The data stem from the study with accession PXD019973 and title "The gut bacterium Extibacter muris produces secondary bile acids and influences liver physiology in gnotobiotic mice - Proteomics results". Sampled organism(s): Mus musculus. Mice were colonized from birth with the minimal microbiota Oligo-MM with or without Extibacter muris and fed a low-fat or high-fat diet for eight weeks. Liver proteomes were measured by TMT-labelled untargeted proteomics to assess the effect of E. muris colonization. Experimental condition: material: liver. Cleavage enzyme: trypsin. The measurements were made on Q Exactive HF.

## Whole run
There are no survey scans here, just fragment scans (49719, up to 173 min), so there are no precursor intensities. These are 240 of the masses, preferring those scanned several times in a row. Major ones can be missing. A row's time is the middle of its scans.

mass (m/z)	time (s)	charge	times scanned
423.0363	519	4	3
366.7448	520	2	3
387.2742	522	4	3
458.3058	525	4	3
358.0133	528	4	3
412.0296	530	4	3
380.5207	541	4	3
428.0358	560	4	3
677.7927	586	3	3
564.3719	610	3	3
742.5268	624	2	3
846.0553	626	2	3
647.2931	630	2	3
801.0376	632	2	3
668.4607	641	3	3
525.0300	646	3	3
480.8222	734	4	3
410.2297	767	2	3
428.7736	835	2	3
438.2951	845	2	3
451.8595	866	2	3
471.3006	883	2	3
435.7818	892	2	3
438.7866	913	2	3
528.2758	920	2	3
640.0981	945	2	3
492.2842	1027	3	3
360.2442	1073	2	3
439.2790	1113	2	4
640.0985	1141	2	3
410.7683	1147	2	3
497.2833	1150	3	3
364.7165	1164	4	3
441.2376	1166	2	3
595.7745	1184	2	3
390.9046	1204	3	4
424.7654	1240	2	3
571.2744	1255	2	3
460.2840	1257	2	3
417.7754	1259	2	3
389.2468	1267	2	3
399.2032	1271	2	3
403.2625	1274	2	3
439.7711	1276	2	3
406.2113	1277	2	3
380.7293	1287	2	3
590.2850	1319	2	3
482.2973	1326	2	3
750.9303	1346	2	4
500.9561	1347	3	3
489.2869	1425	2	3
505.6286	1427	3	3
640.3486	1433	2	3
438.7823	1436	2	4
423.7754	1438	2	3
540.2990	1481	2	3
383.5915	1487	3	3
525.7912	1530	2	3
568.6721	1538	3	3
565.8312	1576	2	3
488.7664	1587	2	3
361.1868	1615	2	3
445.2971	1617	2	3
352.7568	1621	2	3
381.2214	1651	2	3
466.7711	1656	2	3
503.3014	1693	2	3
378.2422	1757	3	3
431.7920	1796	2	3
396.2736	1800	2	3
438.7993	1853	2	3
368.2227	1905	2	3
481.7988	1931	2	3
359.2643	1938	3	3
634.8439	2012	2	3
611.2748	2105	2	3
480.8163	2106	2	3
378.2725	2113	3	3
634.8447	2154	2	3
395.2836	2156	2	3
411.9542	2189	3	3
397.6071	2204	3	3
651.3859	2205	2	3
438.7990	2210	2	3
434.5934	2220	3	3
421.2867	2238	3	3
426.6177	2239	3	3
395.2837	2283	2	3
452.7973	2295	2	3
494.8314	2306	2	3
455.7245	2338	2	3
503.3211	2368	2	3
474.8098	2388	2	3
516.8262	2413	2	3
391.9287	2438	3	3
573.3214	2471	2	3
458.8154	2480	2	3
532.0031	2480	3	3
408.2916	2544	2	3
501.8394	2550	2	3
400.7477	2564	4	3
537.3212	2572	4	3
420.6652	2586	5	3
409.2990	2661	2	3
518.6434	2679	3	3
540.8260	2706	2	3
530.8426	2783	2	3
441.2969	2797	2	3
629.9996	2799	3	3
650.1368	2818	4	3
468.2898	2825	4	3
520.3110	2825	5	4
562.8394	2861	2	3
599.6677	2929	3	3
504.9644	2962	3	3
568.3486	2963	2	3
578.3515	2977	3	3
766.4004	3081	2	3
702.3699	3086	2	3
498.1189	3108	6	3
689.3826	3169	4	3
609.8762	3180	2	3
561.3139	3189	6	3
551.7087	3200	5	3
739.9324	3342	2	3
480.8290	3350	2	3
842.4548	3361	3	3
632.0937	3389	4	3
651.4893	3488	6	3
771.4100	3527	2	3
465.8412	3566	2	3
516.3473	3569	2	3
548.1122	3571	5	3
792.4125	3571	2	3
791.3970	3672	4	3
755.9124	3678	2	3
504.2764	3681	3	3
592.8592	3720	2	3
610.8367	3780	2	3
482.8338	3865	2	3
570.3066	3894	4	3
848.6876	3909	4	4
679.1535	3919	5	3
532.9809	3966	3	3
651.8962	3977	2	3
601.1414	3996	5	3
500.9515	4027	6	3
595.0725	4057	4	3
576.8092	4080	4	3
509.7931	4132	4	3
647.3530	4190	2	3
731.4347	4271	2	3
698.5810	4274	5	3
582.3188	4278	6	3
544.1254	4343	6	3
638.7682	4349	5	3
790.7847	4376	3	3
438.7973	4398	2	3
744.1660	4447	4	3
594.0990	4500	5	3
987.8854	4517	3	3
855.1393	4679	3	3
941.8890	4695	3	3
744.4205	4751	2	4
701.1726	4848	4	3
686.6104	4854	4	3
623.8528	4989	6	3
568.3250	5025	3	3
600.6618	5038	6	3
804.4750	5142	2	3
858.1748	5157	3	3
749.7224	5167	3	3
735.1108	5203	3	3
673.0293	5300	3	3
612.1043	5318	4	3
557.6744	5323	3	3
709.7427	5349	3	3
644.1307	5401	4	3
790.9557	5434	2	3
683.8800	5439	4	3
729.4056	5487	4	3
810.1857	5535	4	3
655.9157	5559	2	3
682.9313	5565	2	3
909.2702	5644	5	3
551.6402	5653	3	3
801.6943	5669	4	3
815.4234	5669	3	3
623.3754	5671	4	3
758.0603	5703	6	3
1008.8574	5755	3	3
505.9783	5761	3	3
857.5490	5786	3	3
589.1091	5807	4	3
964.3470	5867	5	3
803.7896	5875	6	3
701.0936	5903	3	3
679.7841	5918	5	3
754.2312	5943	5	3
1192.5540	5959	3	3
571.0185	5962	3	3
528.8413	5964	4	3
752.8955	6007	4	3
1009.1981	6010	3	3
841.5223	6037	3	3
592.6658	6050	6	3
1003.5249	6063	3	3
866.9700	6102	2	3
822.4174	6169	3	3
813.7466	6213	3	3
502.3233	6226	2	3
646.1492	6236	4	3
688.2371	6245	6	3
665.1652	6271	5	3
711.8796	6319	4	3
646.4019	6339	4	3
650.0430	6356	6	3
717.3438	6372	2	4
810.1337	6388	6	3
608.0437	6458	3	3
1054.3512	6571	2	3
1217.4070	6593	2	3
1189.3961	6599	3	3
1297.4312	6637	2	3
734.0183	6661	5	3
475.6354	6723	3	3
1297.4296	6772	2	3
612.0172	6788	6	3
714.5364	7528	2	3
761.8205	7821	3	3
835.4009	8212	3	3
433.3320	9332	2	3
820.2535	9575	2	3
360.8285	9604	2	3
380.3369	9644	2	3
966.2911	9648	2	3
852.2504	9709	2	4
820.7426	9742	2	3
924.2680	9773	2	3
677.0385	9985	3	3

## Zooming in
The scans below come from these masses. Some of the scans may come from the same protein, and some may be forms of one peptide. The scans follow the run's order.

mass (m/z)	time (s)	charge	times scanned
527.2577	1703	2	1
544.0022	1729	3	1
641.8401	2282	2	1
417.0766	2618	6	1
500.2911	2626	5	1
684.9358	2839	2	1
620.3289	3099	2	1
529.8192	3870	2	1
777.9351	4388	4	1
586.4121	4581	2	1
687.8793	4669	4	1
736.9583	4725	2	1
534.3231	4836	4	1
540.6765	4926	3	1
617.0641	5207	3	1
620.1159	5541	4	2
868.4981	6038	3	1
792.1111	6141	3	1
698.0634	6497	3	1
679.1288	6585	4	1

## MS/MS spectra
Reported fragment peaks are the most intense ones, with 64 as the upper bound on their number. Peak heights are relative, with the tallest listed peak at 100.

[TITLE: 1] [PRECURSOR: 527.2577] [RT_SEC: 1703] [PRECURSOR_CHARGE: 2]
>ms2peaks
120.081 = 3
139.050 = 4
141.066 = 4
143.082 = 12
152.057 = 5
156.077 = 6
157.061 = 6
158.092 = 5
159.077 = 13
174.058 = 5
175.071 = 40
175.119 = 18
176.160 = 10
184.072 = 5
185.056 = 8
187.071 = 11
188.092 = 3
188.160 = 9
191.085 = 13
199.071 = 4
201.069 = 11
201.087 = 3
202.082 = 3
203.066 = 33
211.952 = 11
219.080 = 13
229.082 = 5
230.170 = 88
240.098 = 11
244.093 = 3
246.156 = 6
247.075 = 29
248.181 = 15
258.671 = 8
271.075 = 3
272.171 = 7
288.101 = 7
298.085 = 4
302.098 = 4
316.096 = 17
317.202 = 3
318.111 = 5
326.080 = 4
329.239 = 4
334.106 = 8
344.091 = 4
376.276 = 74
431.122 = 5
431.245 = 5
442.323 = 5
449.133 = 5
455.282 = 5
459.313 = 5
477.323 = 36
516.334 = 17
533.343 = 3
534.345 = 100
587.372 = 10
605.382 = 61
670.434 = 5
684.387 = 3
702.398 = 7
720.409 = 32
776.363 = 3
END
Ranking:
* DSMDAGTK(tmt) (99%)
Source protein: Protein FAM136A (Fam136a, Q9CR98)
Fragment ions:
internal GT-H2O 141.066
internal GT 159.077
a2+ 175.071
b2-H2O+ 185.056
internal DA 187.071
internal SM-CO 191.085
internal SM-H2O 201.069
b2+ 203.066
internal SM 219.080
cleaved tag 230.170
internal DAG 244.093
internal MD 247.075
b3-H2O+ 316.096
internal MDA 318.111
b3+ 334.106
y1+ 376.276
b4-H2O+ 431.122
b4+ 449.133
y2-H2O+ 459.313
y2+ 477.323
y3-H2O+ 516.334
y3+ 534.345
y4-H2O+ 587.372
y4+ 605.382
y5-H2O+ 702.398
y5+ 720.409

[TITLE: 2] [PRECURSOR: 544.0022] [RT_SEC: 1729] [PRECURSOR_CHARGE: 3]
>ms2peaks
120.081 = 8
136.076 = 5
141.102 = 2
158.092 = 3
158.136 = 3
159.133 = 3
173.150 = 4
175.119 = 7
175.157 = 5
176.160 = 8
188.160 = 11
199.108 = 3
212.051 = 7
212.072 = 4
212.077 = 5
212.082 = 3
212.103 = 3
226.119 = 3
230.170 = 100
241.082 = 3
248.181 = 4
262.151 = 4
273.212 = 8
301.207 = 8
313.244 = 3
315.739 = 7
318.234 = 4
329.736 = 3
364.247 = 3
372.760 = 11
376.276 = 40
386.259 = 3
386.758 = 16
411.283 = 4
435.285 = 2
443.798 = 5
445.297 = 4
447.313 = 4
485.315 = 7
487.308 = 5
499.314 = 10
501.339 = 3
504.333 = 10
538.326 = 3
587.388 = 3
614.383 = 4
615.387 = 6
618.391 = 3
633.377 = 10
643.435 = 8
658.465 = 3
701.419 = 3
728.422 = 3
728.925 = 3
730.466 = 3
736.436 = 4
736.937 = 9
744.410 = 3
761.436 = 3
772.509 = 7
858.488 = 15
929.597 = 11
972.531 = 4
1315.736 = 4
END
Ranking:
* (tmt)-AK(tmt)NPQEQK(tmt) (99%)
Source protein: ER membrane protein complex subunit 10 (Emc10, Q3TAS6)
Fragment ions:
cleaved tag 230.170
a1+ 273.212
b1+ 301.207
b2++ 329.736
y1+ 376.276
b3++ 386.758
b4++ 435.285
y2-NH3+ 487.308
b5++ 499.314
y2+ 504.333
precursor-NH3+++ 538.326
y3+ 633.377
b2+ 658.465
y4-NH3+ 744.410
y4+ 761.436
b3+ 772.509
y5+ 858.488
y6+ 972.531

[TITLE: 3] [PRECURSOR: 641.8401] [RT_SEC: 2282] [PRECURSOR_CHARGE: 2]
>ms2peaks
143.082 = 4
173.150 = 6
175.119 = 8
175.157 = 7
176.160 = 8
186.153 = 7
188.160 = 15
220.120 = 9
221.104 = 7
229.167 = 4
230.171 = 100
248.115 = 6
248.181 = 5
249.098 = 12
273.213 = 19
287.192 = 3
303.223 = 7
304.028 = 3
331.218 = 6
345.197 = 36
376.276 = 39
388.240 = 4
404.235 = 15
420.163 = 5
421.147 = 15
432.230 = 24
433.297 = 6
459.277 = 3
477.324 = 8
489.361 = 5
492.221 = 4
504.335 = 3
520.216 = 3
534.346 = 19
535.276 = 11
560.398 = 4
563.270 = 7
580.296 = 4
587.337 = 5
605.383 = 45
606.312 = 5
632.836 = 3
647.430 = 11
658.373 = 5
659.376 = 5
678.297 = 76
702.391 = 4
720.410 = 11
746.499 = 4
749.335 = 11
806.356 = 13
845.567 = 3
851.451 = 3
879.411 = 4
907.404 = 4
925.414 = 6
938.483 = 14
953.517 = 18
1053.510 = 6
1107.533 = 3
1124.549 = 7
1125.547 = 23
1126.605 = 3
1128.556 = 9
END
Against scan 1, this peptide measures about 229.16 Da heavier. Recurring here: scan 1's y1+, y2+, y3+, y4+ and y5+. Shifted by that mass: that scan's b2+ to 432.230, b3+ to 563.270, b4+ to 678.297.
Ranking:
* (tmt)-DSMDAGTK(tmt) (99%)
Source protein: Protein FAM136A (Fam136a, Q9CR98)
Fragment ions:
cleaved tag 230.171
b1+ 345.197
y1+ 376.276
a2+ 404.235
b2+ 432.230
y2+ 477.324
y3+ 534.346
a3+ 535.276
b3+ 563.270
y4+ 605.383
precursor-H2O++ 632.836
b4+ 678.297
y5+ 720.410
b5+ 749.335
b6+ 806.356
y6+ 851.451
a7+ 879.411
b7+ 907.404
y7+ 938.483

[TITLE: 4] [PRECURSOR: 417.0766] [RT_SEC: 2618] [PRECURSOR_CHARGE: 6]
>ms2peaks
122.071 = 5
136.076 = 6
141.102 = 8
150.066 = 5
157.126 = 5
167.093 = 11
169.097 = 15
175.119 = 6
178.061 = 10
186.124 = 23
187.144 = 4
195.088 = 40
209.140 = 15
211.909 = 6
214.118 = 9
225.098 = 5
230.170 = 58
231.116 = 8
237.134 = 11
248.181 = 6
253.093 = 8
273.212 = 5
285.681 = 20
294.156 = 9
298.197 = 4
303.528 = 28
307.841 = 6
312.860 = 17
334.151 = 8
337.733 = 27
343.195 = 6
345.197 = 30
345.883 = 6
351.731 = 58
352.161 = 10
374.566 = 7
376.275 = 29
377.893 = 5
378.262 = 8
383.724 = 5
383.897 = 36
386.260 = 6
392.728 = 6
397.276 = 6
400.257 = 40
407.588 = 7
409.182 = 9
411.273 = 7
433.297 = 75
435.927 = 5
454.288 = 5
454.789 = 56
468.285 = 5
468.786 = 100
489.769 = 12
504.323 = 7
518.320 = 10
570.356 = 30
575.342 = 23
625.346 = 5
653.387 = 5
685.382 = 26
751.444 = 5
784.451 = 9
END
Ranking:
* (tmt)-DK(tmt)PHVNVGTIGHVDHGK(tmt) (99%)
Source protein: Elongation factor Tu, mitochondrial (Tufm, Q8BFR5)
Fragment ions:
internal GH-CO 167.093
internal VN-CO 186.124
internal GH 195.088
internal HV-CO 209.140
internal VN 214.118
internal DH-CO 225.098
cleaved tag 230.170
internal HV 237.134
internal DH 253.093
y3++ 285.681
internal GHV 294.156
y6+++ 307.841
b4+++ 312.860
y4++ 343.195
b1+ 345.197
b5+++ 345.883
b2++ 351.731
internal HVD 352.161
y1+ 376.275
y5-H2O++ 383.724
b6+++ 383.897
y5++ 392.728
b3++ 400.257
internal GHVD 409.182
y2+ 433.297
b8+++ 435.927
b4++ 468.786
y7++ 489.769
b5++ 518.320
y3+ 570.356
b6++ 575.342
y10++ 625.346
b8++ 653.387
y4+ 685.382
b10-H2O++ 751.444
y5+ 784.451

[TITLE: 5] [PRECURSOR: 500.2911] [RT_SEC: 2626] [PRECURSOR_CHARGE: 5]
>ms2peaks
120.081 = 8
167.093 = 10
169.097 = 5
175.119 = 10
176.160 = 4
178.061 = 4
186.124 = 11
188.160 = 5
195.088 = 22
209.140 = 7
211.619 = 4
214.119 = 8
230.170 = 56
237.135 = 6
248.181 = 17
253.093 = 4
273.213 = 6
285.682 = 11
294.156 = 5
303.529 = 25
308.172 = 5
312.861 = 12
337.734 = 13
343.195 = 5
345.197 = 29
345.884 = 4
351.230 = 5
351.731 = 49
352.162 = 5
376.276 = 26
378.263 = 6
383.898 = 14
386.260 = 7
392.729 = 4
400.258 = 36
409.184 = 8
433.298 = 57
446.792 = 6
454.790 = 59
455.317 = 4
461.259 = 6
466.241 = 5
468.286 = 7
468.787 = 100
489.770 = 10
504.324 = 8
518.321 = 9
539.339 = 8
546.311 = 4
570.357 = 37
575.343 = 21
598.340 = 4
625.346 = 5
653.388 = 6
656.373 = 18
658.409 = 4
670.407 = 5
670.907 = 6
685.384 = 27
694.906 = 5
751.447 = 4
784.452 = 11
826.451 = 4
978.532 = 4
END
Same neutral mass as scan 4, at another charge and at about the same time. Shared peaks include scan 4's y3+, y3++, y4+, y4++, y5+, y5++, y7++ and y10++.
Ranking:
* (tmt)-DK(tmt)PHVNVGTIGHVDHGK(tmt) (99%)
Source protein: Elongation factor Tu, mitochondrial (Tufm, Q8BFR5)
Fragment ions:
internal GH-CO 167.093
internal VN-CO 186.124
internal GH 195.088
internal HV-CO 209.140
internal VN 214.119
cleaved tag 230.170
internal HV 237.135
internal DH 253.093
y3++ 285.682
internal GHV 294.156
internal IGH 308.172
b4+++ 312.861
y4++ 343.195
b1+ 345.197
b5+++ 345.884
b2++ 351.731
internal HVD 352.162
y1+ 376.276
b6+++ 383.898
y5++ 392.729
b3++ 400.258
internal GHVD 409.184
y2+ 433.298
internal K(tmt)P 455.317
y6++ 461.259
b4++ 468.787
y7++ 489.770
b5++ 518.321
y8++ 546.311
y3+ 570.357
b6++ 575.343
y10++ 625.346
b8++ 653.388
y4+ 685.384
b9-H2O++ 694.906
b10-H2O++ 751.447
y5+ 784.452
y7+ 978.532

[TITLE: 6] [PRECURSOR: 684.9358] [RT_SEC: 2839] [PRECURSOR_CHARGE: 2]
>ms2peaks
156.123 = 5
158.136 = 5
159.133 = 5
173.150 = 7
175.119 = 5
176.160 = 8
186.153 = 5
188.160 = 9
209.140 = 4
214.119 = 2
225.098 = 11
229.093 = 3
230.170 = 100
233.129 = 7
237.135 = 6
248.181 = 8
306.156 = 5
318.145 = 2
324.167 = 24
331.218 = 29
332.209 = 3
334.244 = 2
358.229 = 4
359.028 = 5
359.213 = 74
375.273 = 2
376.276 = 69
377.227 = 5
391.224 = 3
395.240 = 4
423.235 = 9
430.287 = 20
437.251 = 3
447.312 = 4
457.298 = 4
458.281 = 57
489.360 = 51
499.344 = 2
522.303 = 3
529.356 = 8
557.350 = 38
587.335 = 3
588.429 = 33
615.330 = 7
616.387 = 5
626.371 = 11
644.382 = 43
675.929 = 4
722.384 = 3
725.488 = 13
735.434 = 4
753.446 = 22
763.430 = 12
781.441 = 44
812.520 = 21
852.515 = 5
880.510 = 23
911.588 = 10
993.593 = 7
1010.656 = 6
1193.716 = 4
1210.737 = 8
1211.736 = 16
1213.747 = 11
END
Ranking:
* (tmt)-EVVSHVIK(tmt) (99%)
Source protein: 4-hydroxyphenylpyruvate dioxygenase (Hpd, P49429)
Fragment ions:
internal HV-CO 209.140
internal SH 225.098
cleaved tag 230.170
internal HV 237.135
internal VSH-H2O 306.156
internal VSH 324.167
a1+ 331.218
b1+ 359.213
y1+ 376.276
b5++ 391.224
internal VVSH 423.235
a2+ 430.287
internal SHVI 437.251
b2+ 458.281
y2+ 489.360
a3+ 529.356
b3+ 557.350
y3+ 588.429
a4+ 616.387
b4-H2O+ 626.371
b4+ 644.382
precursor-H2O++ 675.929
y4+ 725.488
a5+ 753.446
b5-H2O+ 763.430
b5+ 781.441
y5+ 812.520
a6+ 852.515
b6+ 880.510
y6+ 911.588
b7+ 993.593
y7+ 1010.656

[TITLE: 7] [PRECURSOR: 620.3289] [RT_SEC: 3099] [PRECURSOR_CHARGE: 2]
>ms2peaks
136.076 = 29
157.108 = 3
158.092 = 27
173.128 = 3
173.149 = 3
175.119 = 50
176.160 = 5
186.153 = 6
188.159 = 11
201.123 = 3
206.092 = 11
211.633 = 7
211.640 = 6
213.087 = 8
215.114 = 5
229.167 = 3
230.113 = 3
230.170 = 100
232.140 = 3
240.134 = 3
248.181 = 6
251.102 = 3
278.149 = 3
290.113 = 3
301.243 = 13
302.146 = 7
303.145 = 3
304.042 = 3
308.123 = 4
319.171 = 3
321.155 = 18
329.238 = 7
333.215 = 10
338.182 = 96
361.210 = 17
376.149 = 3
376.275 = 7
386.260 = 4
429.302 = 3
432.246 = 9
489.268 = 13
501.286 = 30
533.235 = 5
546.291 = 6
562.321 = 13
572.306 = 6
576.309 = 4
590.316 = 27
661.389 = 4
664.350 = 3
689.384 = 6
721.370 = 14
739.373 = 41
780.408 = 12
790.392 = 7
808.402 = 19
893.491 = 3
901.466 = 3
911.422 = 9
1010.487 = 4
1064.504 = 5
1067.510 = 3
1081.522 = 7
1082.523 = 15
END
Ranking:
* (tmt)-VGDYGSLSGR (99%)
Source protein: Cathepsin Z (Ctsz, Q9WUU7)
Fragment ions:
imm Y 136.076
y1-H2O+ 157.108
y1-NH3+ 158.092
y1+ 175.119
y2-NH3+ 215.114
cleaved tag 230.170
y2+ 232.140
internal YGS-H2O 290.113
a1+ 301.243
y3-NH3+ 302.146
internal YGS 308.123
y3+ 319.171
b1+ 329.238
b2+ 386.260
b3+ 501.286
y6+ 576.309
b4+ 664.350
b5+ 721.370
y7+ 739.373
a6+ 780.408
b6-H2O+ 790.392
b6+ 808.402
y9+ 911.422

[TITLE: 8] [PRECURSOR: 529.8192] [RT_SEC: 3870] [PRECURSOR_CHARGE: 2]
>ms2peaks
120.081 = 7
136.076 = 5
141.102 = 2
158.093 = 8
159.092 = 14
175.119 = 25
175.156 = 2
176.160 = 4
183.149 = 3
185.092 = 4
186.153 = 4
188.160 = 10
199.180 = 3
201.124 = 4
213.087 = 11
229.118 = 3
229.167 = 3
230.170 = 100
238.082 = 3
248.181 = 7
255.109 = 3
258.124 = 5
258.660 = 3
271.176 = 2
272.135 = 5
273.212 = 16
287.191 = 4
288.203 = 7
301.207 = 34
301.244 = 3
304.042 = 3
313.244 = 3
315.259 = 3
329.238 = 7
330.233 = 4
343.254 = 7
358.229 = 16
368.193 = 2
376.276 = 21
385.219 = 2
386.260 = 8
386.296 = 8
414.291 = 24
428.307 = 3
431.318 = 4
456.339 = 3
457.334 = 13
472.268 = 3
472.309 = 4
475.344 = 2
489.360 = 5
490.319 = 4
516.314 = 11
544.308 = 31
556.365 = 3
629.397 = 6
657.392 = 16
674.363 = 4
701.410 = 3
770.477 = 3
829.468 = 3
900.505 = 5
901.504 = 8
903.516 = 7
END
Ranking:
* (tmt)-GAWILNR (99%)
Source protein: Flavin-containing monooxygenase 5 (Fmo5, P97872)
Fragment ions:
y1-NH3+ 158.093
imm W 159.092
y1+ 175.119
cleaved tag 230.170
y2-NH3+ 272.135
b1+ 287.191
a2+ 330.233
b2+ 358.229
y3-NH3+ 385.219
a3+ 516.314
b3+ 544.308
a4+ 629.397
b4+ 657.392
y5+ 701.410
b5+ 770.477

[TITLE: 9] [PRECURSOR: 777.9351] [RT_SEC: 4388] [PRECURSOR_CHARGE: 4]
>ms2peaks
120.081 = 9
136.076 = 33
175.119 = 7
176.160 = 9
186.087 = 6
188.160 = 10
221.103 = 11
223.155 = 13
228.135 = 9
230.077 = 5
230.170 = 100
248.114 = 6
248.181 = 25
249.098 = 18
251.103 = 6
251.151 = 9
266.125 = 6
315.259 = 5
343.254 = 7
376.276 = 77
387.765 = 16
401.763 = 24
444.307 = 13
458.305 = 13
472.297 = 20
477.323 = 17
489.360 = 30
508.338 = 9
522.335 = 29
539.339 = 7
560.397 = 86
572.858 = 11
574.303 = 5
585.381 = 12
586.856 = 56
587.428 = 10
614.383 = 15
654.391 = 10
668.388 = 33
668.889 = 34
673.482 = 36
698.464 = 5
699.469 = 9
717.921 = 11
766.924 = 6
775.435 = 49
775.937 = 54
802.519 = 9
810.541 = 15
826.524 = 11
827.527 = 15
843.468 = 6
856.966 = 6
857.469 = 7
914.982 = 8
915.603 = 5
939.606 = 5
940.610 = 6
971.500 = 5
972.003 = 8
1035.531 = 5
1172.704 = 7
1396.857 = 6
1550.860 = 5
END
Ranking:
* (tmt)-K(tmt)SQIQEYVDYN(deam)GGAGVQHIALK(tmt) as its M+2 isotope (90%)
Source protein: 4-hydroxyphenylpyruvate dioxygenase (Hpd, P49429)
Fragment ions:
imm Y 136.076
internal GGA 186.087
internal HI-CO 223.155
internal VQ 228.135
internal N(deam)GG 230.077
cleaved tag 230.170
internal HI 251.151
internal QH 266.125
y1+ 376.276
b3++ 401.763
b4++ 458.305
y2+ 489.360
b5++ 522.335
y8-NH3++ 539.339
y3+ 560.397
b6++ 586.856
b1+ 587.428
b7++ 668.388
b7++ iso1 668.889
y4+ 673.482
b8++ 717.921
b9-NH3++ 766.924
b9++ 775.435
b9++ iso1 775.937
b3+ 802.519
y5+ 810.541
b10++ 856.966
b10++ iso1 857.469
b4+ 915.603
b13++ 971.500
b13++ iso1 972.003
b15++ 1035.531
b6+ 1172.704

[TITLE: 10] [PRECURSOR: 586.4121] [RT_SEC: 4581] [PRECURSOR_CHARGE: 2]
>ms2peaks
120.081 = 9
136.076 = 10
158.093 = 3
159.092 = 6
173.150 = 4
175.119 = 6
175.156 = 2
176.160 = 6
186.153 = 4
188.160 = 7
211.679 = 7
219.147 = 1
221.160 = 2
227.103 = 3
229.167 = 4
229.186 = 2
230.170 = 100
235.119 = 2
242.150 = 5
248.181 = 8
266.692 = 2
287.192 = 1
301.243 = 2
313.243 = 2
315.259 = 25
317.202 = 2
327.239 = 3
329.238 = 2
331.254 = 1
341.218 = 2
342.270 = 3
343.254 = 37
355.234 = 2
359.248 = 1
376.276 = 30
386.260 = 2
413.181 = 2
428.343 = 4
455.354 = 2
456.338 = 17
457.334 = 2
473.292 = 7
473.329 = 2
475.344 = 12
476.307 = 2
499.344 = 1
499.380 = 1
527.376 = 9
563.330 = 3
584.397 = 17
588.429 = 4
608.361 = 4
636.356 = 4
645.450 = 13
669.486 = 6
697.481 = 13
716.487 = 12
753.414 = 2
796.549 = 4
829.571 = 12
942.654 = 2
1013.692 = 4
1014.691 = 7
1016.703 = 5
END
Ranking:
* (tmt)-IIAGLVK(tmt) (99%)
Source protein: Flavin-containing monooxygenase 5 (Fmo5, P97872)
Fragment ions:
cleaved tag 230.170
internal IAG 242.150
a1+ 315.259
internal AGLV 341.218
b1+ 343.254
internal IAGL 355.234
y1-NH3+ 359.248
y1+ 376.276
a2+ 428.343
b2+ 456.338
y2-H2O+ 457.334
y2+ 475.344
a3+ 499.380
b3+ 527.376
b4+ 584.397
y3+ 588.429
y4+ 645.450
a5+ 669.486
b5+ 697.481
y5+ 716.487
b6+ 796.549
y6+ 829.571

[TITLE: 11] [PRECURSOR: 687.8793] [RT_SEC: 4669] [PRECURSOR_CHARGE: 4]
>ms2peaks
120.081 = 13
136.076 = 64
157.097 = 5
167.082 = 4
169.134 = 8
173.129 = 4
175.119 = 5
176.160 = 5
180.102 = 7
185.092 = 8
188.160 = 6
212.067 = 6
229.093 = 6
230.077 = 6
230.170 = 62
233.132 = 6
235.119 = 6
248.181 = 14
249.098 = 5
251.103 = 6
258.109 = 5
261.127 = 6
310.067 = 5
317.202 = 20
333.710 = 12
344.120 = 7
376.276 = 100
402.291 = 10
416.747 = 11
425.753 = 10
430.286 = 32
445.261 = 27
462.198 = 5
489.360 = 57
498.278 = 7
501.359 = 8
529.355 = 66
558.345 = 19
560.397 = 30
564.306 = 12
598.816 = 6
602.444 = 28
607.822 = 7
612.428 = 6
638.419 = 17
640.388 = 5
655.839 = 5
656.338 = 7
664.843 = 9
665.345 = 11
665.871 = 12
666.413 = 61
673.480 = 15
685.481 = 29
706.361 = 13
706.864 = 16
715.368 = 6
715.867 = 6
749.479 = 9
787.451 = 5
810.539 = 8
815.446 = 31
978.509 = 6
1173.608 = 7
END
Ranking:
* (tmt)-SQIQEYVDYNGGAGVQHIALK(tmt) (90%)
Source protein: 4-hydroxyphenylpyruvate dioxygenase (Hpd, P49429)
Fragment ions:
imm Y 136.076
internal NGG 229.093
cleaved tag 230.170
b1+ 317.202
y1+ 376.276
b2+ 445.261
y2+ 489.360
b3+ 558.345
y3+ 560.397
y11++ 640.388
y4+ 673.480
a5+ 787.451
y5+ 810.539
b5+ 815.446
b6+ 978.509

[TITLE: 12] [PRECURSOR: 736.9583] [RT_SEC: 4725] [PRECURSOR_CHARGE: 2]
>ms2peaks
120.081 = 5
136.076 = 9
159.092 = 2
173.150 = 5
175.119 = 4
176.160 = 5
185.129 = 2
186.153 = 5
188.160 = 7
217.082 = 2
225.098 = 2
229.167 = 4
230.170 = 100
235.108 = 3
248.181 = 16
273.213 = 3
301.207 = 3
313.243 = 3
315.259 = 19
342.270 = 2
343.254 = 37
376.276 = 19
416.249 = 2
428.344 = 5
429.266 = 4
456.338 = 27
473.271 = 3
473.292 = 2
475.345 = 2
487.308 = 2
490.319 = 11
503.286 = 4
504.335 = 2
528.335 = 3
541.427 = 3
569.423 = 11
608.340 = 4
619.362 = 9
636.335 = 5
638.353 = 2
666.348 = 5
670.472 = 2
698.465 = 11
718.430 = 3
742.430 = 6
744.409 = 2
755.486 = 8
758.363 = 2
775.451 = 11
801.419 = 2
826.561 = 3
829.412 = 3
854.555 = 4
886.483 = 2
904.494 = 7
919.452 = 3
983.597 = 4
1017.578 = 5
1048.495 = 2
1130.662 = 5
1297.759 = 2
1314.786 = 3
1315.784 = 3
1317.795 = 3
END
Ranking:
* (tmt)-LLLEGVENK(tmt) (99%)
Source protein: Long-chain-fatty-acid--CoA ligase 1 (Acsl1, P41216)
Fragment ions:
cleaved tag 230.170
a1+ 315.259
b1+ 343.254
y1+ 376.276
a2+ 428.344
b2+ 456.338
y2-NH3+ 473.292
y2+ 490.319
a3+ 541.427
b3+ 569.423
y3+ 619.362
a4+ 670.472
b4+ 698.465
y4+ 718.430
b5+ 755.486
y5+ 775.451
a6+ 826.561
b6+ 854.555
y6-H2O+ 886.483
y6+ 904.494
b7+ 983.597
y7+ 1017.578
y8+ 1130.662

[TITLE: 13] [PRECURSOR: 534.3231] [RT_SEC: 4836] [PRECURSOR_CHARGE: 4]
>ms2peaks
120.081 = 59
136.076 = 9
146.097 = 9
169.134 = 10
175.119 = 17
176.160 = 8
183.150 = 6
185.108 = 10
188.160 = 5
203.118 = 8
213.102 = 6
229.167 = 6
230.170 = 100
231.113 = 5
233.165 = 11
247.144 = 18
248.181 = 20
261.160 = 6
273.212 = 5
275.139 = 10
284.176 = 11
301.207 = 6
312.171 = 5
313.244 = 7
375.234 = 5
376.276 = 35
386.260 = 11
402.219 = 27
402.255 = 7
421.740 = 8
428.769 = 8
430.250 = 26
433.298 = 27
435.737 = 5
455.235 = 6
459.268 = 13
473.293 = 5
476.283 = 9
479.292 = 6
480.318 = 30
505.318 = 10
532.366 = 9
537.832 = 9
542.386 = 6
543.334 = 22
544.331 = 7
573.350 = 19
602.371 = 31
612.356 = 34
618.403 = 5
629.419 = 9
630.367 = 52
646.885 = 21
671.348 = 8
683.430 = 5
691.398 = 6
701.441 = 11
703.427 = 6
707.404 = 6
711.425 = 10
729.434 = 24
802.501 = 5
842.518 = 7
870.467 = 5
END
Ranking:
* (tmt)-AELSVIFADK(tmt)PEK(tmt) (99%)
Source protein: Long-chain-fatty-acid--CoA ligase 1 (Acsl1, P41216)
Fragment ions:
imm F 120.081
cleaved tag 230.170
internal IF-CO 233.165
internal IF 261.160
a1+ 273.212
b1+ 301.207
y1+ 376.276
a2+ 402.255
b2+ 430.250
internal DK(tmt) 473.293
y4++ 480.318
y2+ 505.318
y5++ 537.832
b3+ 543.334
internal ADK(tmt) 544.331
y6++ 573.350
y3+ 602.371
b4-H2O+ 612.356
b4+ 630.367
y7++ 646.885
internal FADK(tmt) 691.398
a5+ 701.441
y8++ 703.427
b5-H2O+ 711.425
b5+ 729.434
b6+ 842.518

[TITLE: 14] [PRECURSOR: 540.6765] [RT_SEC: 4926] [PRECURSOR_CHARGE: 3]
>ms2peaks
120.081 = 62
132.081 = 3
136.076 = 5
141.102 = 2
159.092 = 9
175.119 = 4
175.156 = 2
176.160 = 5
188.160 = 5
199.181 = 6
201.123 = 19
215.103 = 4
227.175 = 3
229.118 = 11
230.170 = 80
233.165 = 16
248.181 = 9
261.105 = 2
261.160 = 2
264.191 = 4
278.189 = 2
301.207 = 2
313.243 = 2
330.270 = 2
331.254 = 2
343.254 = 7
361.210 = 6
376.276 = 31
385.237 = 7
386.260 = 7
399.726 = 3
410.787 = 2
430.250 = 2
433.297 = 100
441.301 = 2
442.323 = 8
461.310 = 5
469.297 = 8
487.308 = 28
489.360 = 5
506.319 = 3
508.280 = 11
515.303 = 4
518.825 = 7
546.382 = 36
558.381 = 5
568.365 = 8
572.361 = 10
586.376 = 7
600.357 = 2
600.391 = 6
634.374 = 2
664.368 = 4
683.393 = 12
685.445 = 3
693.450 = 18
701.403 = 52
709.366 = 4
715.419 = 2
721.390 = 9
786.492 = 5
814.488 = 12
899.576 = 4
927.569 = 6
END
Ranking:
* EK(tmt)VDLLFLGK(tmt) (99%)
Source protein: Electron transfer flavoprotein subunit beta (Etfb, Q9DCW4)
Fragment ions:
imm F 120.081
internal LL-CO 199.181
internal DL-CO 201.123
internal VD 215.103
internal LL 227.175
internal DL 229.118
cleaved tag 230.170
internal LF-CO 233.165
internal LF 261.160
y1+ 376.276
y2+ 433.297
b2-H2O+ 469.297
b2+ 487.308
y3+ 546.382
a3+ 558.381
b3-H2O+ 568.365
internal K(tmt)VD 572.361
b3+ 586.376
b4-H2O+ 683.393
internal K(tmt)VDL 685.445
y4+ 693.450
b4+ 701.403
a5+ 786.492
b5+ 814.488
a6+ 899.576
b6+ 927.569

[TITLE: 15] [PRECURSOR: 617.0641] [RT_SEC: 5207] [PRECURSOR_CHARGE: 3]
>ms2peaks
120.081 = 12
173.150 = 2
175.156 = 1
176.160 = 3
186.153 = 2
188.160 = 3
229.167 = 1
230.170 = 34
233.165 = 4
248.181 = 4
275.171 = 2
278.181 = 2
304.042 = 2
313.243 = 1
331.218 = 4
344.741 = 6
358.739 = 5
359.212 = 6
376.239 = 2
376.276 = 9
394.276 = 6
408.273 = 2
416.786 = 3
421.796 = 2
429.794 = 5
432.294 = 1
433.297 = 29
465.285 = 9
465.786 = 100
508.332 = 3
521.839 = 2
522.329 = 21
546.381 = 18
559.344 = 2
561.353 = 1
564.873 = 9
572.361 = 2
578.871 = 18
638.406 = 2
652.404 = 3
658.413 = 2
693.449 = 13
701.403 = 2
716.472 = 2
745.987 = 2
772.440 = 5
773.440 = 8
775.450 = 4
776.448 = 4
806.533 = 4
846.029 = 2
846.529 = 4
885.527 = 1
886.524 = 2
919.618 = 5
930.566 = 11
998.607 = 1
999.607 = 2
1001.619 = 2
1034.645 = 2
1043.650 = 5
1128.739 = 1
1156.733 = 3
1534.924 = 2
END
Against scan 14, this peptide measures about 229.16 Da heavier. Recurring here: scan 14's y1+, y2+, y3+ and y4+. Moved by the same mass: that scan's b2+ to 716.472, b4+ to 930.566, b5+ to 1043.650, b6+ to 1156.733.
Ranking:
* (tmt)-EK(tmt)VDLLFLGK(tmt) (99%)
Source protein: Electron transfer flavoprotein subunit beta (Etfb, Q9DCW4)
Fragment ions:
imm F 120.081
cleaved tag 230.170
a1+ 331.218
b2++ 358.739
b1+ 359.212
y1+ 376.276
b3++ 408.273
y2+ 433.297
b4++ 465.786
b5++ 522.329
y3+ 546.381
internal K(tmt)VD 572.361
b6++ 578.871
b7++ 652.404
y4+ 693.449
b2+ 716.472
y9++ 745.987
y5+ 806.533
y6+ 919.618
b4+ 930.566
y7+ 1034.645
b5+ 1043.650
a6+ 1128.739
b6+ 1156.733

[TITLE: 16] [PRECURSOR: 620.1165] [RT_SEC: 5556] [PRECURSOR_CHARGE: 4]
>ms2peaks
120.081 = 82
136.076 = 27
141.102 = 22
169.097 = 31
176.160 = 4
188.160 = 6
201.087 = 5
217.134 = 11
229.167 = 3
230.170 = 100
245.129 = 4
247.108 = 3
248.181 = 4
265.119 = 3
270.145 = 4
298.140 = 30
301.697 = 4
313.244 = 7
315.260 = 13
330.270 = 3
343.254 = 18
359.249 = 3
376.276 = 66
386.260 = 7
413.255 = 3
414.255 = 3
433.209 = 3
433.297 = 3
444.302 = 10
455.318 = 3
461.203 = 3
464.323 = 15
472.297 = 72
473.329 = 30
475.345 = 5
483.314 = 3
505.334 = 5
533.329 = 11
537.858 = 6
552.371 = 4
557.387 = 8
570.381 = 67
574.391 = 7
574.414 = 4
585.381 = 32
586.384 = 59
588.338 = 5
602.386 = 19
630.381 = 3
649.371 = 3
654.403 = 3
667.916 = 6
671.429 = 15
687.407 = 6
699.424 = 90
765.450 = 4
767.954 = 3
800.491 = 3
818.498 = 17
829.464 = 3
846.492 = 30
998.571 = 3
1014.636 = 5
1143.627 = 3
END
Ranking:
* (tmt)-IEINFPAEYPFK(tmt)PPK(tmt) (99%)
Source protein: Ubiquitin-conjugating enzyme E2 L3 (Ube2l3, P68037)
Fragment ions:
imm F 120.081
imm Y 136.076
internal PA-CO 141.102
internal PA 169.097
internal AE 201.087
internal FP-CO 217.134
cleaved tag 230.170
internal FP 245.129
internal PAE 298.140
a1+ 315.260
b1+ 343.254
y1-NH3+ 359.249
y1+ 376.276
a2+ 444.302
y2-H2O+ 455.318
internal PAEY 461.203
y4++ 464.323
b2+ 472.297
y2+ 473.329
internal FK(tmt) 505.334
y5++ 537.858
y3-H2O+ 552.371
a3+ 557.387
y3+ 570.381
b3+ 585.381
y6++ 586.384
internal PFK(tmt) 602.386
y7++ 667.916
a4+ 671.429
b4+ 699.424
internal YPFK(tmt) 765.450
y9++ 767.954
a5+ 818.498
b5-NH3+ 829.464
b5+ 846.492
b8+ 1143.627

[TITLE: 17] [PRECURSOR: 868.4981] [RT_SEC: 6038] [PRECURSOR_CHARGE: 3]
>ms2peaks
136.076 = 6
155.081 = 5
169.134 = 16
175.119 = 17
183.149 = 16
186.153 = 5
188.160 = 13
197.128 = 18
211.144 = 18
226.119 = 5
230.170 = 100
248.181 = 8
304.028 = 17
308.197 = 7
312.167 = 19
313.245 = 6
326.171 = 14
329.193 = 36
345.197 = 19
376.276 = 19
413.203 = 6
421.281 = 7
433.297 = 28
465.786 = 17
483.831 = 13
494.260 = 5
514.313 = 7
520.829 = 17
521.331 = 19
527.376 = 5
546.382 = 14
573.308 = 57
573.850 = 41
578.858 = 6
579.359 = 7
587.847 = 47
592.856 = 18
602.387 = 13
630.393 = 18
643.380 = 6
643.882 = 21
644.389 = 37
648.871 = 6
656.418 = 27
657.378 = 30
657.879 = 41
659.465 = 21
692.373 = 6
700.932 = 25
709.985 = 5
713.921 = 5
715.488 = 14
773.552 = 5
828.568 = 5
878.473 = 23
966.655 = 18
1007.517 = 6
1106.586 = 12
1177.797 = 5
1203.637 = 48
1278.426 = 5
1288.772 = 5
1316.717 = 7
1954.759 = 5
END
Ranking:
* (tmt)-DLDK(tmt)PFLLPVESVYSIPGR (99%)
Source protein: Elongation factor Tu, mitochondrial (Tufm, Q8BFR5)
Fragment ions:
imm Y 136.076
y1+ 175.119
cleaved tag 230.170
y3-NH3+ 312.167
internal PVE 326.171
y3+ 329.193
b1+ 345.197
internal PVES 413.203
b4++ 465.786
b5++ 514.313
b3+ 573.308
b6++ 587.847
internal K(tmt)PF 602.387
b7++ 644.389
y6+ 692.373
b8++ 700.932
y8+ 878.473
y9+ 1007.517
y10+ 1106.586
y11+ 1203.637
y12+ 1316.717

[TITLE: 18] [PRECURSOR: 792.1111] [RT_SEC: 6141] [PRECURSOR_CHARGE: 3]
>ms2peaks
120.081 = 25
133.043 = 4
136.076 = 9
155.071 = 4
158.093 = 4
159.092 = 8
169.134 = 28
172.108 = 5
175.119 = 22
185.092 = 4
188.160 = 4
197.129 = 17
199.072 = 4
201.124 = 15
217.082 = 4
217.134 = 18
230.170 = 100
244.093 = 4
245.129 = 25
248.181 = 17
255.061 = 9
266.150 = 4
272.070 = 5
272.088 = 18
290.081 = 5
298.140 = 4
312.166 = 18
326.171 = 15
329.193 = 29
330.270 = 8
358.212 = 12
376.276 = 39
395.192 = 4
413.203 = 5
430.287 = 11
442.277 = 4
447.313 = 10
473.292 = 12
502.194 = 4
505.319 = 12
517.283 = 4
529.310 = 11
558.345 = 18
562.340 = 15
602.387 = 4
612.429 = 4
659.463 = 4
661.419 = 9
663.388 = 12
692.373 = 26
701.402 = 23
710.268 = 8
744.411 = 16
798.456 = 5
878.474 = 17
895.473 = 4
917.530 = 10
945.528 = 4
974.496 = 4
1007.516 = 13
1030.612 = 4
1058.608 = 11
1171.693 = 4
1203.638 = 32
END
Relative to scan 17, the neutral mass is about 229.16 Da lighter. The peaks in common include scan 17's y1+, y3+, y6+, y8+, y9+ and y11+.
Ranking:
* DLDK(tmt)PFLLPVESVYSIPGR (99%)
Source protein: Elongation factor Tu, mitochondrial (Tufm, Q8BFR5)
Fragment ions:
imm F 120.081
imm Y 136.076
y1-NH3+ 158.093
y1+ 175.119
a2+ 201.124
cleaved tag 230.170
y3-NH3+ 312.166
internal PVE 326.171
y3+ 329.193
internal PFL 358.212
internal PVES 413.203
y4+ 442.277
y5+ 529.310
internal K(tmt)PF 602.387
y6+ 692.373
b4+ 701.402
b5+ 798.456
y8+ 878.474
a6+ 917.530
b6+ 945.528
y9+ 1007.516
a7+ 1030.612
b7+ 1058.608
b8+ 1171.693
y11+ 1203.638

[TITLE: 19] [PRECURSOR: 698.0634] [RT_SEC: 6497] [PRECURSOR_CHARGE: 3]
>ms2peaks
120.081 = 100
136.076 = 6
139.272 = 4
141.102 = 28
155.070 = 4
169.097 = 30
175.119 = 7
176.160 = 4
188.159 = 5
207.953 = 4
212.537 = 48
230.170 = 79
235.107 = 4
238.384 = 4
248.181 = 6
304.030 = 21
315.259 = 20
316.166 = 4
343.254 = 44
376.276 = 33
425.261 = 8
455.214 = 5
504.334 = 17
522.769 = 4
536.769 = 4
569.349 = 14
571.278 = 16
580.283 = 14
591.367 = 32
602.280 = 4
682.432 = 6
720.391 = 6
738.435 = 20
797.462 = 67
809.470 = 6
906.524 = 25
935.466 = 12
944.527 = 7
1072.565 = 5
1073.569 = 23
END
Ranking:
* (tmt)-IPELDFEIPAFSQK(tmt) (99%)
Source protein: Zinc finger protein ZPR1 (Zpr1, Q62384)
Fragment ions:
imm F 120.081
internal PA-CO 141.102
internal PA 169.097
cleaved tag 230.170
internal FS 235.107
a1+ 315.259
internal PAF 316.166
b1+ 343.254
y1+ 376.276
internal PELD 455.214
y2+ 504.334
b3+ 569.349
y3+ 591.367
internal PELDF 602.280
b4+ 682.432
y4+ 738.435
b5+ 797.462
y5+ 809.470
y6+ 906.524
b6+ 944.527
b7+ 1073.569

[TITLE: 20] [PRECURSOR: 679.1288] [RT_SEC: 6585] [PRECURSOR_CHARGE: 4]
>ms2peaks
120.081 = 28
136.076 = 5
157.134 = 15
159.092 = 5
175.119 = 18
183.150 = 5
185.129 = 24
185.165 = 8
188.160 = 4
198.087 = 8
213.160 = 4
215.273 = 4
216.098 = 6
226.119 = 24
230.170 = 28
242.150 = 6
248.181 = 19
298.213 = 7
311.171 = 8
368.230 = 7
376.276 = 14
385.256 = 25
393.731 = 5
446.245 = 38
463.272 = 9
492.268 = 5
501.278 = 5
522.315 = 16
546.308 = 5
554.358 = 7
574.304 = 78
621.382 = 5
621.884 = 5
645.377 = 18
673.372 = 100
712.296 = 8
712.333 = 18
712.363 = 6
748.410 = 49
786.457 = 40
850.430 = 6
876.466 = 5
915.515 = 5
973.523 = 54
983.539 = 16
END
Ranking: no peptide assigned

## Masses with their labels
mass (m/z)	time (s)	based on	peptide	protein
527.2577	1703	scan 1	DSMDAGTK(tmt)	Fam136a
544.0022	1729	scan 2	(tmt)-AK(tmt)NPQEQK(tmt)	Emc10
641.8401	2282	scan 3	(tmt)-DSMDAGTK(tmt)	Fam136a
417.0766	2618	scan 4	(tmt)-DK(tmt)PHVNVGTIGHVDHGK(tmt)	Tufm
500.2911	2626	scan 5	(tmt)-DK(tmt)PHVNVGTIGHVDHGK(tmt)	Tufm
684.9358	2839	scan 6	(tmt)-EVVSHVIK(tmt)	Hpd
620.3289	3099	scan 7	(tmt)-VGDYGSLSGR	Ctsz
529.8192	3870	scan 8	(tmt)-GAWILNR	Fmo5
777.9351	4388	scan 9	(tmt)-K(tmt)SQIQEYVDYN(deam)GGAGVQHIALK(tmt) as its M+2 isotope	Hpd
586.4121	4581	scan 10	(tmt)-IIAGLVK(tmt)	Fmo5
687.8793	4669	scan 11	(tmt)-SQIQEYVDYNGGAGVQHIALK(tmt)	Hpd
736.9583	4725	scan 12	(tmt)-LLLEGVENK(tmt)	Acsl1
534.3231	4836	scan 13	(tmt)-AELSVIFADK(tmt)PEK(tmt)	Acsl1
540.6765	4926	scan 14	EK(tmt)VDLLFLGK(tmt)	Etfb
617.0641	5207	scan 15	(tmt)-EK(tmt)VDLLFLGK(tmt)	Etfb
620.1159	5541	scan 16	(tmt)-IEINFPAEYPFK(tmt)PPK(tmt)	Ube2l3
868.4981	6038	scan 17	(tmt)-DLDK(tmt)PFLLPVESVYSIPGR	Tufm
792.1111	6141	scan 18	DLDK(tmt)PFLLPVESVYSIPGR	Tufm
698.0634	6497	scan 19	(tmt)-IPELDFEIPAFSQK(tmt)	Zpr1
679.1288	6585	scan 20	no label	-

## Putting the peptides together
- Scans 4, 5, 17 and 18: 2 peptides of Elongation factor Tu, mitochondrial (Tufm, Q8BFR5). These scans cover residues 54-70 and 253-271 of its 452 residues.
- Scans 6, 9 and 11: 3 peptides of 4-hydroxyphenylpyruvate dioxygenase (Hpd, P49429). These scans cover residues 56-63 and 249-270 of its 393 residues.
- Scans 8 and 10: 2 peptides of Flavin-containing monooxygenase 5 (Fmo5, P97872). These scans cover residues 218-224 and 293-299 of its 533 residues.
- Scans 12 and 13: 2 peptides of Long-chain-fatty-acid--CoA ligase 1 (Acsl1, P41216). These scans cover residues 194-206 and 209-217 of its 699 residues.